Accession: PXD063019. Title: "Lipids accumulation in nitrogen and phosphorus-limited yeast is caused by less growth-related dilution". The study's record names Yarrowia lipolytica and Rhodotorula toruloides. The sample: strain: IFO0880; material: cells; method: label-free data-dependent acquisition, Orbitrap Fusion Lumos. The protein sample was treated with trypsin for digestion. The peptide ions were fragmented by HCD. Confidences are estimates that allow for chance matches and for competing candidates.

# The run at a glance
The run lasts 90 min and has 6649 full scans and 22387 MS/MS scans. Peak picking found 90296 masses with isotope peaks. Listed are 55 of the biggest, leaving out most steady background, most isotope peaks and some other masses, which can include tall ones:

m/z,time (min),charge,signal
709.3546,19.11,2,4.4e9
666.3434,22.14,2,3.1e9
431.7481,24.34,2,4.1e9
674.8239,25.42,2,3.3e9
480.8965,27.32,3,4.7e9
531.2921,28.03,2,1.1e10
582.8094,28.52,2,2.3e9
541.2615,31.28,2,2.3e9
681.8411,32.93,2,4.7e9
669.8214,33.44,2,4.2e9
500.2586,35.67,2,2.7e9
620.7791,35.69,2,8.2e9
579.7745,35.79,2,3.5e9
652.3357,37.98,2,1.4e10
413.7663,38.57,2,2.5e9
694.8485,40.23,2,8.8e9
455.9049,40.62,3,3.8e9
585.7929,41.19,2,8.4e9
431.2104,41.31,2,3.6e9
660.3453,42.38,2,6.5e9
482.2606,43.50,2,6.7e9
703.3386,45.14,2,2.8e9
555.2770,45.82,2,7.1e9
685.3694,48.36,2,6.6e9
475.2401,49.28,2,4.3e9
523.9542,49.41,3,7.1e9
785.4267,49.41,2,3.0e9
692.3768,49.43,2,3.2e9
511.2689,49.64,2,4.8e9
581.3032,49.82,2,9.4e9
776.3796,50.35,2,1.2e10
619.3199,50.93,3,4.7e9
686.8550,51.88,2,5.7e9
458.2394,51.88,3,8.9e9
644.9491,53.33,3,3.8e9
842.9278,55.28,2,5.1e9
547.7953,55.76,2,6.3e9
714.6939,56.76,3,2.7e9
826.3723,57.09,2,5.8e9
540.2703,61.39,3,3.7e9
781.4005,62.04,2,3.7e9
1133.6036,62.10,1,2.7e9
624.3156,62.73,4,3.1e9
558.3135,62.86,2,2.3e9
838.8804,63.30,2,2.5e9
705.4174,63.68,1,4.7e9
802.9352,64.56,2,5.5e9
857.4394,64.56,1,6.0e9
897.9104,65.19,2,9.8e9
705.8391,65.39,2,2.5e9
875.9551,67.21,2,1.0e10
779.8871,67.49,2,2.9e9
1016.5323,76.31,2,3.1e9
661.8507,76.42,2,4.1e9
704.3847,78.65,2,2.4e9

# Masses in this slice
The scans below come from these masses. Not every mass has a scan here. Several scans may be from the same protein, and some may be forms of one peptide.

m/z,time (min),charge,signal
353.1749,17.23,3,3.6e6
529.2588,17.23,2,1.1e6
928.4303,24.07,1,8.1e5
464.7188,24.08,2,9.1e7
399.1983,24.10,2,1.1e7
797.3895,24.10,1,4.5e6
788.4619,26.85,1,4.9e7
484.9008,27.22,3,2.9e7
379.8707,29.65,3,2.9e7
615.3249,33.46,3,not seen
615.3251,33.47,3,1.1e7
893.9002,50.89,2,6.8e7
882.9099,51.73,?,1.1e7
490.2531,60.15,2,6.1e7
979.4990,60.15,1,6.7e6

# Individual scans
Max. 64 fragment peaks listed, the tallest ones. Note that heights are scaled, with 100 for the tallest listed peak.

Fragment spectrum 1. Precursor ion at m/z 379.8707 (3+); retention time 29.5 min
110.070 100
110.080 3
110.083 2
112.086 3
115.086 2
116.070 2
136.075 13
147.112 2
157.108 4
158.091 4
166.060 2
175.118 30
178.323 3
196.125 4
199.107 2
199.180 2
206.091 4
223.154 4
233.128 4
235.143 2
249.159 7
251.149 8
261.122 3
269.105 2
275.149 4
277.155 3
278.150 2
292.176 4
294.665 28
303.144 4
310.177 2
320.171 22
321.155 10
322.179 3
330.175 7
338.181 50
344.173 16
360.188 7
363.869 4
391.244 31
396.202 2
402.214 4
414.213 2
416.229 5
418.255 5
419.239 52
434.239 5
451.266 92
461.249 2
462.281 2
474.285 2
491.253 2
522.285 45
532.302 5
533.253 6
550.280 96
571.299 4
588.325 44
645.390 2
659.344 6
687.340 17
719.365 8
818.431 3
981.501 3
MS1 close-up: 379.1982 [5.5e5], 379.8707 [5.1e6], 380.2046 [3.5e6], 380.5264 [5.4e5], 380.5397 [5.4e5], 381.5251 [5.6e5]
Candidates, best first:
1) RYVMHLYR [very high, 99%]
Fragment annotation: 175.12 y1+ +R; 338.18 y2+ +Y; 451.27 y3+ +L; 588.33 y4+ +H; 294.67 y4++; 719.37 y5+ +M; 360.19 y5++; 818.43 y6+ +V; 981.50 y7+ +Y; 491.25 y7++; 320.17 b2+ +RY; 419.24 b3+ +V; 550.28 b4+ +M; 687.34 b5+ +H; 344.17 b5++; 157.11 y1-H2O+; 158.09 y1-NH3+; 321.16 y2-NH3+; 434.24 y3-NH3+; 571.30 y4-NH3+; 303.14 b2-NH3+; 402.21 b3-NH3+; 533.25 b4-NH3+; 292.18 a2+; 391.24 a3+; 522.29 a4+; 659.34 a5+; 223.15 internal HL-CO; 249.16 internal LY-CO; 251.15 internal HL; 269.11 internal MH; 277.16 internal LY; 414.21 internal HLY; 110.07 H immonium; 112.09 R-NH3 immonium; 136.08 Y immonium

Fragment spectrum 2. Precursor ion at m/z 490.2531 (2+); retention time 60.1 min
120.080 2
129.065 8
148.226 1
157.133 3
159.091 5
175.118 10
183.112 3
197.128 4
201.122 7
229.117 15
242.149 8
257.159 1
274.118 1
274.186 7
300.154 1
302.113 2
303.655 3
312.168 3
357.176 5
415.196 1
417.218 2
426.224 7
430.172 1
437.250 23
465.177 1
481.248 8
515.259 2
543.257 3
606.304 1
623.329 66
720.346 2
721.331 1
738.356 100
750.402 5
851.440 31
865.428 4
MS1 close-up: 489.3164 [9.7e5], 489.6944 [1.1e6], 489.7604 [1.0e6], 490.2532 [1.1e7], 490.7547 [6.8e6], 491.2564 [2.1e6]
Candidates, best first:
1) GALDWYVR [very high, 99%]
Fragment annotation: 175.12 y1+ +R; 274.19 y2+ +V; 437.25 y3+ +Y; 623.33 y4+ +W; 312.17 y4++; 738.36 y5+ +D; 851.44 y6+ +L; 426.22 y6++; 129.07 b2+ +GA; 242.15 b3+ +L; 357.18 b4+ +D; 543.26 b5+ +W; 257.16 y2-NH3+; 606.30 y4-NH3+; 303.66 y4-NH3++; 720.35 y5-H2O+; 721.33 y5-NH3+; 417.22 y6-H2O++; 515.26 a5+; 481.25 prec-H2O++; 201.12 internal LD-CO; 229.12 internal LD; 274.12 internal DW-CO; 300.15 internal ALD; 302.11 internal DW; 415.20 internal LDW; 465.18 internal DWY; 159.09 W immonium

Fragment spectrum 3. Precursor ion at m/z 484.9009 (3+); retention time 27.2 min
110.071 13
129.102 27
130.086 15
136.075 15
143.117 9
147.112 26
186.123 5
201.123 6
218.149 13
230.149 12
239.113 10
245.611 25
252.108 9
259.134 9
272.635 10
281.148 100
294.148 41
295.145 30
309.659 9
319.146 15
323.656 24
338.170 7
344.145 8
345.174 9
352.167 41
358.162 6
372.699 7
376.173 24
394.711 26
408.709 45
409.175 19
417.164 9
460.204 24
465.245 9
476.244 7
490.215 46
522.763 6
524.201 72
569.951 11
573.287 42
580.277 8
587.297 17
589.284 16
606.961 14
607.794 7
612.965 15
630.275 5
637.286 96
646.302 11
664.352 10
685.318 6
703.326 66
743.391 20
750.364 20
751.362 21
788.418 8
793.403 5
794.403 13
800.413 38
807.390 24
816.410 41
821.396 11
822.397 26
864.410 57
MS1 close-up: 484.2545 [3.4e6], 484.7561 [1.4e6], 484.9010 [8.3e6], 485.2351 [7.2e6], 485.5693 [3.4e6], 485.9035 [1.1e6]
Candidates, best first:
1) THHNVGGLLDDM[Oxidation]K [very high, 99%]
Fragment annotation: 147.11 y1+ +K; 294.15 y2+ +M[Oxidation]; 409.18 y3+ +D; 524.20 y4+ +D; 637.29 y5+ +L; 319.15 y5++; 750.36 y6+ +L; 807.39 y7+ +G; 864.41 y8+ +G; 607.79 y11++ +HNV; 239.11 b2+ +TH; 376.17 b3+ +H; 490.22 b4+ +N; 245.61 b4++; 589.28 b5+ +V; 295.15 b5++; 646.30 b6+ +G; 323.66 b6++; 703.33 b7+ +G; 352.17 b7++; 816.41 b8+ +L; 408.71 b8++; 522.76 b10++ +LD; 580.28 b11++ +D; 129.10 y1-H2O+; 130.09 y1-NH3+; 230.15 y2-CH4SO+; 345.17 y3-CH4SO+; 460.20 y4-CH4SO+; 573.29 y5-CH4SO+; 743.39 y7-CH4SO+; 800.41 y8-CH4SO+; 358.16 b3-H2O+; 685.32 b7-H2O+; 788.42 a8+; 252.11 internal HN; 344.15 internal LDD; 110.07 H immonium

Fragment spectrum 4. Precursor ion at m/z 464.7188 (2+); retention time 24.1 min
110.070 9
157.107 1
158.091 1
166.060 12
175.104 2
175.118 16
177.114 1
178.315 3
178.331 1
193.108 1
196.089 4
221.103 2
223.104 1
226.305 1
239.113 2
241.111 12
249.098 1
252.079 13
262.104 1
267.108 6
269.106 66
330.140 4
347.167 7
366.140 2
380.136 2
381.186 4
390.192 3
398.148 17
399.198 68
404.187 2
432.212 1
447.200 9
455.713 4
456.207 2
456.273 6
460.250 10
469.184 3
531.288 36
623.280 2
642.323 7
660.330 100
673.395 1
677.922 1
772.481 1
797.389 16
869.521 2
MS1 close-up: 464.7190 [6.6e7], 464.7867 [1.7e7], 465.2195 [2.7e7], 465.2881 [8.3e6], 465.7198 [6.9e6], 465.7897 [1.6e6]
Candidates, best first:
1) MHEAIGDR [very high, 99%]
Fragment annotation: 175.12 y1+ +R; 347.17 y3+ +GD; 460.25 y4+ +I; 531.29 y5+ +A; 660.33 y6+ +E; 797.39 y7+ +H; 399.20 y7++; 269.11 b2+ +MH; 398.15 b3+ +E; 469.18 b4+ +A; 157.11 y1-H2O+; 158.09 y1-NH3+; 330.14 y3-NH3+; 642.32 y6-H2O+; 390.19 y7-H2O++; 380.14 b3-H2O+; 241.11 a2+; 455.71 prec-H2O++; 456.21 prec-NH3++; 239.11 internal HE-CO; 249.10 internal HE-H2O; 267.11 internal HE; 110.07 H immonium

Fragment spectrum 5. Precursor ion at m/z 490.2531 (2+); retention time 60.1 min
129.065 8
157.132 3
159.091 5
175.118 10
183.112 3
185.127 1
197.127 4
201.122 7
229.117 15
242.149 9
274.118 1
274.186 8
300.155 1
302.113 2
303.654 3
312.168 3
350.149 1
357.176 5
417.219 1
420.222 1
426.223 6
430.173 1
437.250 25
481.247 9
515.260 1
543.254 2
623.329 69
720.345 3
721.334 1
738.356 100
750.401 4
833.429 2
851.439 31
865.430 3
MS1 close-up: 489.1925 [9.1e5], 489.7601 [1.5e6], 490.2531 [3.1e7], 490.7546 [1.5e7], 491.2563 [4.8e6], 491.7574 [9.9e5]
Same precursor as scan 2 and at about the same time. The peaks in common include that scan's y1+, y2+, y3+, y4+, y4++, y5+, y6+ and y6++.
Candidates, best first:
1) GALDWYVR [very high, 99%]
Fragment annotation: 175.12 y1+ +R; 274.19 y2+ +V; 437.25 y3+ +Y; 623.33 y4+ +W; 312.17 y4++; 738.36 y5+ +D; 851.44 y6+ +L; 426.22 y6++; 129.07 b2+ +GA; 242.15 b3+ +L; 357.18 b4+ +D; 543.25 b5+ +W; 420.22 y3-NH3+; 303.65 y4-NH3++; 720.35 y5-H2O+; 721.33 y5-NH3+; 833.43 y6-H2O+; 417.22 y6-H2O++; 515.26 a5+; 481.25 prec-H2O++; 157.13 internal AL-CO; 185.13 internal AL; 201.12 internal LD-CO; 229.12 internal LD; 274.12 internal DW-CO; 300.16 internal ALD; 302.11 internal DW; 350.15 internal WY; 159.09 W immonium

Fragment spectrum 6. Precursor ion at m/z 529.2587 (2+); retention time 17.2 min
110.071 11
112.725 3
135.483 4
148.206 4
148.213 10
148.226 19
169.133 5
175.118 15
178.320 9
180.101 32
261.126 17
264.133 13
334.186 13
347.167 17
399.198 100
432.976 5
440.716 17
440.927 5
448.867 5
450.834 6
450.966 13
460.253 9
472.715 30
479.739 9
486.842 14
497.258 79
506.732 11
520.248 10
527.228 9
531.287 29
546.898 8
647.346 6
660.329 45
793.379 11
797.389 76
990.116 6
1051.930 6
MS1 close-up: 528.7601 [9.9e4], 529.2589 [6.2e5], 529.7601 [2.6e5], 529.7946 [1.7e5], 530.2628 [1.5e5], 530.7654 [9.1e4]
Compared with scan 4, this peptide measures about 129.08 Da heavier. Shared peaks include scan 4's y1+, y3+, y4+, y5+, y6+, y7+ and y7++. Moved by the same mass: that scan's b3+ to 527.23 (b4+ here).
Candidates, best first:
1) LM[Oxidation]HEAIGDR [very high, 99%]
Fragment annotation: 175.12 y1+ +R; 347.17 y3+ +GD; 460.25 y4+ +I; 531.29 y5+ +A; 660.33 y6+ +E; 797.39 y7+ +H; 399.20 y7++; 472.72 y8++ +M[Oxidation]; 261.13 b2+ +LM[Oxidation]; 527.23 b4+ +HE; 440.72 y8-CH4SO++; 334.19 b3-CH4SO+; 647.35 b6-CH4SO+; 497.26 prec-CH4SO++; 520.25 prec-H2O++; 110.07 H immonium

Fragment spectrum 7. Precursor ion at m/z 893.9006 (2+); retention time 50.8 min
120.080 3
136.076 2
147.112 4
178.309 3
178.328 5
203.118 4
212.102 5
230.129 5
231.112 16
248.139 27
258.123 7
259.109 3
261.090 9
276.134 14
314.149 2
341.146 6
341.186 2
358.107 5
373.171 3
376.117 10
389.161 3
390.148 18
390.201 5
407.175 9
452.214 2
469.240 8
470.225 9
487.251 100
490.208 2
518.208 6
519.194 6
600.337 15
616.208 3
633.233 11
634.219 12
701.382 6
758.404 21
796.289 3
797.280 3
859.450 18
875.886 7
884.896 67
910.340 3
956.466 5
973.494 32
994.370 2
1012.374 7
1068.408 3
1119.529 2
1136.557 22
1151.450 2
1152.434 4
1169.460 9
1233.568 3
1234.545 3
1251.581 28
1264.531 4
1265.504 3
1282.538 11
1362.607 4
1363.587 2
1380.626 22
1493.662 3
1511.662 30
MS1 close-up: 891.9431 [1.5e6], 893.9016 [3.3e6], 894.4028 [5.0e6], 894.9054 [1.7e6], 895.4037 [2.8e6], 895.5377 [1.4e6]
Candidates, best first:
1) QFMEDYNTGTLPNEK [very high, 99%]
Fragment annotation: 147.11 y1+ +K; 390.20 y3+ +NE; 487.25 y4+ +P; 600.34 y5+ +L; 701.38 y6+ +T; 758.40 y7+ +G; 859.45 y8+ +T; 973.49 y9+ +N; 1136.56 y10+ +Y; 1251.58 y11+ +D; 1380.63 y12+ +E; 276.13 b2+ +QF; 407.18 b3+ +M; 373.17 y3-NH3+; 469.24 y4-H2O+; 470.23 y4-NH3+; 956.47 y9-NH3+; 1119.53 y10-NH3+; 1233.57 y11-H2O+; 1362.61 y12-H2O+; 258.12 b2-H2O+; 259.11 b2-NH3+; 389.16 b3-H2O+; 390.15 b3-NH3+; 518.21 b4-H2O+; 519.19 b4-NH3+; 633.23 b5-H2O+; 634.22 b5-NH3+; 796.29 b6-H2O+; 797.28 b6-NH3+; 910.34 b7-H2O+; 1012.37 b8-NH3+; 1068.41 b9-H2O+; 1169.46 b10-H2O+; 1282.54 b11-H2O+; 248.14 a2+; 884.90 prec-H2O++; 212.10 internal PN; 261.09 internal ME; 341.15 internal PNE; 358.11 internal MED-H2O; 376.12 internal MED; 120.08 F immonium; 136.08 Y immonium

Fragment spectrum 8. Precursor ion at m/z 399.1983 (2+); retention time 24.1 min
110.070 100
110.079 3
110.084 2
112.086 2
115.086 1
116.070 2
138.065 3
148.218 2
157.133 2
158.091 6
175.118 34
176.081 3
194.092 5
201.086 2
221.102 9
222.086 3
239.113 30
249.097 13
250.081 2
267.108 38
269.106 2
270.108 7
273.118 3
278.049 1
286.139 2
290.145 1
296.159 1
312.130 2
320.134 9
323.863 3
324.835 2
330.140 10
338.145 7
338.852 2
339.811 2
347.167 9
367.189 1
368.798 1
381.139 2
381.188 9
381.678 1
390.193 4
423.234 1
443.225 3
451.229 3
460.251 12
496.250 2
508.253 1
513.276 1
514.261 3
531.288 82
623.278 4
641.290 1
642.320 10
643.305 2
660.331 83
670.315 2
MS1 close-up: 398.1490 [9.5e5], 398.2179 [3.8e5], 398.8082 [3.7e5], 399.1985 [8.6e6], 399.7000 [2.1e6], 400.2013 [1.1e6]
Relative to scan 4, this peptide measures about 131.04 Da lighter. The two peak together, so the shorter may have broken off the longer in the ion source. The peaks in common include that scan's y1+, y3+, y4+, y5+ and y6+. Shifted by that mass: that scan's b3+ to 267.11 (b2+ here), b4+ to 338.15 (b3+ here).
Candidates, best first:
1) HEAIGDR [very high, 99%]
Fragment annotation: 175.12 y1+ +R; 290.15 y2+ +D; 347.17 y3+ +G; 460.25 y4+ +I; 531.29 y5+ +A; 660.33 y6+ +E; 267.11 b2+ +HE; 338.15 b3+ +A; 451.23 b4+ +I; 508.25 b5+ +G; 623.28 b6+ +D; 158.09 y1-NH3+; 273.12 y2-NH3+; 330.14 y3-NH3+; 443.23 y4-NH3+; 513.28 y5-H2O+; 514.26 y5-NH3+; 642.32 y6-H2O+; 643.31 y6-NH3+; 249.10 b2-H2O+; 320.13 b3-H2O+; 239.11 a2+; 423.23 a4+; 390.19 prec-H2O++; 201.09 internal EA; 286.14 internal IGD; 110.07 H immonium; 112.09 R-NH3 immonium

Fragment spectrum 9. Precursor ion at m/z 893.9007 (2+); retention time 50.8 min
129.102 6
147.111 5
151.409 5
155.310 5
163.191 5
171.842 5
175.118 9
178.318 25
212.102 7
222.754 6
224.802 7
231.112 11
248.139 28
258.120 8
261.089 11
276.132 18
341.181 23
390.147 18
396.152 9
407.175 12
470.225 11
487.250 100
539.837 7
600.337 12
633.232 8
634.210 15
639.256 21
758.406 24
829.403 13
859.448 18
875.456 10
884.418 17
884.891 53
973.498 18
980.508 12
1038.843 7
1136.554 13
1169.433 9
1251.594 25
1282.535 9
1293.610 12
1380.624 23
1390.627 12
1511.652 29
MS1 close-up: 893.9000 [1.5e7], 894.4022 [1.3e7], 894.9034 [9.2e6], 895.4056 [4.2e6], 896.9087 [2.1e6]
Same precursor as scan 7 and at about the same time. Recurring here: scan 7's y4+, y5+, y7+, y8+, y9+, y10+, y11+ and y12+.
Candidates, best first:
1) QFMEDYNTGTLPNEK [very high, 99%]
Fragment annotation: 147.11 y1+ +K; 487.25 y4+ +PNE; 600.34 y5+ +L; 758.41 y7+ +GT; 859.45 y8+ +T; 973.50 y9+ +N; 1136.55 y10+ +Y; 1251.59 y11+ +D; 1380.62 y12+ +E; 276.13 b2+ +QF; 407.18 b3+ +M; 1511.65 b13+; 129.10 y1-H2O+; 470.23 y4-NH3+; 258.12 b2-H2O+; 390.15 b3-NH3+; 633.23 b5-H2O+; 634.21 b5-NH3+; 1282.54 b11-H2O+; 248.14 a2+; 884.89 prec-H2O++; 212.10 internal PN; 261.09 internal ME

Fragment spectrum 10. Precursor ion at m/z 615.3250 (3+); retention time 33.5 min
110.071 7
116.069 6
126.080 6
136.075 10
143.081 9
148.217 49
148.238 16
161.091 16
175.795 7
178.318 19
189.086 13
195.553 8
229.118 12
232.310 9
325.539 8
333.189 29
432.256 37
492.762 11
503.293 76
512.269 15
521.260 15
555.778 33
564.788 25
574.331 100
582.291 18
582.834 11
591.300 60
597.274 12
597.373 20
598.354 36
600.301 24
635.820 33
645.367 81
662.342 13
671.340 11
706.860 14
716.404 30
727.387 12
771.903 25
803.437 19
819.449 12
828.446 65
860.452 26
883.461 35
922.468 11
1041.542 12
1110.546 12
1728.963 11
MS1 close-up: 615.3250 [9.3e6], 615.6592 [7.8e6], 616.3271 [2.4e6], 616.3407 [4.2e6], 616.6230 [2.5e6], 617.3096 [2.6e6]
Candidates, best first:
1) STLARPAGETGSAAAAVASR [very high, 99%]
Fragment annotation: 333.19 y3+ +ASR; 432.26 y4+ +V; 503.29 y5+ +A; 574.33 y6+ +A; 645.37 y7+ +A; 716.40 y8+ +A; 803.44 y9+ +S; 860.45 y10+ +G; 771.90 y17++; 828.45 y18++ +L; 189.09 b2+ +ST; 883.46 b9+; 492.76 b10++ +T; 1041.54 b11+ +G; 564.79 b12++ +S; 600.30 b13++ +A; 635.82 b14++ +A; 671.34 b15++ +A; 706.86 b16++ +A; 727.39 y16-H2O++; 819.45 y18-H2O++; 512.27 b11-H2O++; 1110.55 b12-H2O+; 555.78 b12-H2O++; 591.30 b13-H2O++; 662.34 b15-H2O++; 161.09 a2+; 143.08 internal AA

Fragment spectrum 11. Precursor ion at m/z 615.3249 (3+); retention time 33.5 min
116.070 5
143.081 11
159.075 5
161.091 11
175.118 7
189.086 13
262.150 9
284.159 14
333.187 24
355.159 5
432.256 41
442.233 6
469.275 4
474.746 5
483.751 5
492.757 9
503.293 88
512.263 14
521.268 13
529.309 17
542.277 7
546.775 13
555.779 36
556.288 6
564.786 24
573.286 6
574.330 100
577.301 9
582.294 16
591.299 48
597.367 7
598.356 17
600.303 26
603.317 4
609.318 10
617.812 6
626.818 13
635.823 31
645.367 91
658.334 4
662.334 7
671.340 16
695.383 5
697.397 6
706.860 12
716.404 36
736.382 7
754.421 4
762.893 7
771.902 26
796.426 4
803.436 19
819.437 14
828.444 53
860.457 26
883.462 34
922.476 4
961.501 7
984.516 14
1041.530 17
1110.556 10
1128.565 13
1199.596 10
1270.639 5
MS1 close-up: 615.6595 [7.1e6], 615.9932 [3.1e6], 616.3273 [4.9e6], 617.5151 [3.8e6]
Same precursor as scan 10 and at about the same time. Shared peaks include that scan's y5+, y6+, y7+, y8+, y9+, y10+, y17++ and y18++.
Candidates, best first:
1) STLARPAGETGSAAAAVASR [very high, 99%]
Fragment annotation: 175.12 y1+ +R; 262.15 y2+ +S; 333.19 y3+ +A; 432.26 y4+ +V; 503.29 y5+ +A; 574.33 y6+ +A; 645.37 y7+ +A; 716.40 y8+ +A; 803.44 y9+ +S; 860.46 y10+ +G; 961.50 y11+ +T; 658.33 y15++; 736.38 y16++ +R; 771.90 y17++ +A; 828.44 y18++ +L; 189.09 b2+ +ST; 529.31 b5+ +LAR; 697.40 b7+ +PA; 754.42 b8+ +G; 883.46 b9+ +E; 442.23 b9++; 984.52 b10+ +T; 492.76 b10++; 1041.53 b11+ +G; 521.27 b11++; 1128.57 b12+ +S; 564.79 b12++; 1199.60 b13+ +A; 600.30 b13++; 1270.64 b14+ +A; 635.82 b14++; 671.34 b15++ +A; 706.86 b16++ +A; 762.89 y17-H2O++; 819.44 y18-H2O++; 284.16 b3-H2O+; 483.75 b10-H2O++; 512.26 b11-H2O++; 1110.56 b12-H2O+; 555.78 b12-H2O++; 591.30 b13-H2O++; 626.82 b14-H2O++; 662.33 b15-H2O++; 161.09 a2+; 609.32 prec-H2O+++; 143.08 internal AA; 159.08 internal TG; 355.16 internal PAGE

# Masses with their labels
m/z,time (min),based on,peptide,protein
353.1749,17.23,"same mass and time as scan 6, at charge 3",LM[Oxidation]HEAIGDR,GMP synthase [glutamine-hydrolyzing] (A0A2T0A4T3)
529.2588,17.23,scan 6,LM[Oxidation]HEAIGDR,GMP synthase [glutamine-hydrolyzing] (A0A2T0A4T3)
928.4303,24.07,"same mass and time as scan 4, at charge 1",MHEAIGDR,GMP synthase [glutamine-hydrolyzing] (A0A2T0A4T3)
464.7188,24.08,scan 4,MHEAIGDR,GMP synthase [glutamine-hydrolyzing] (A0A2T0A4T3)
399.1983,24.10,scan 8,HEAIGDR,GMP synthase [glutamine-hydrolyzing] (A0A2T0A4T3)
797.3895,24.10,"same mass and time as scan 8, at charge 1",HEAIGDR,GMP synthase [glutamine-hydrolyzing] (A0A2T0A4T3)
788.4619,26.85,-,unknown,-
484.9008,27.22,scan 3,THHNVGGLLDDM[Oxidation]K,GMP synthase [glutamine-hydrolyzing] (A0A2T0A4T3)
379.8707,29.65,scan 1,RYVMHLYR,NADH dehydrogenase [ubiquinone] 1 beta subcomplex subunit 9 (A0A061ATK7)
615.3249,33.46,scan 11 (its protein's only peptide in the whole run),STLARPAGETGSAAAAVASR,Uncharacterized protein (A0A2T0A0Y8) (rests on one peptide)
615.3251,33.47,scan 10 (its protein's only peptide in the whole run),STLARPAGETGSAAAAVASR,Uncharacterized protein (A0A2T0A0Y8) (rests on one peptide)
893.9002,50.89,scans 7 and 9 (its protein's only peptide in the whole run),QFMEDYNTGTLPNEK,RHTO0S01e09802g1_1 (A0A061AFJ4) (rests on one peptide)
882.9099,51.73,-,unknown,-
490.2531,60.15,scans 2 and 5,GALDWYVR,NADH dehydrogenase [ubiquinone] 1 beta subcomplex subunit 9 (A0A061ATK7)
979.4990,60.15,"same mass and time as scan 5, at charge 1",GALDWYVR,NADH dehydrogenase [ubiquinone] 1 beta subcomplex subunit 9 (A0A061ATK7)

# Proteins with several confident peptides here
- Scans 1, 2 and 5: 2 peptides of NADH dehydrogenase [ubiquinone] 1 beta subcomplex subunit 9 (FGENESH: predicted gene_12.222, A0A061ATK7). These scans cover residues 17-24 and 29-36 of its 120 residues.
- Scans 3, 4, 6 and 8: 4 peptides of GMP synthase [glutamine-hydrolyzing] (AAT19DRAFT_15756, A0A2T0A4T3). These scans cover residues 270-278 and 391-403 of its 559 residues.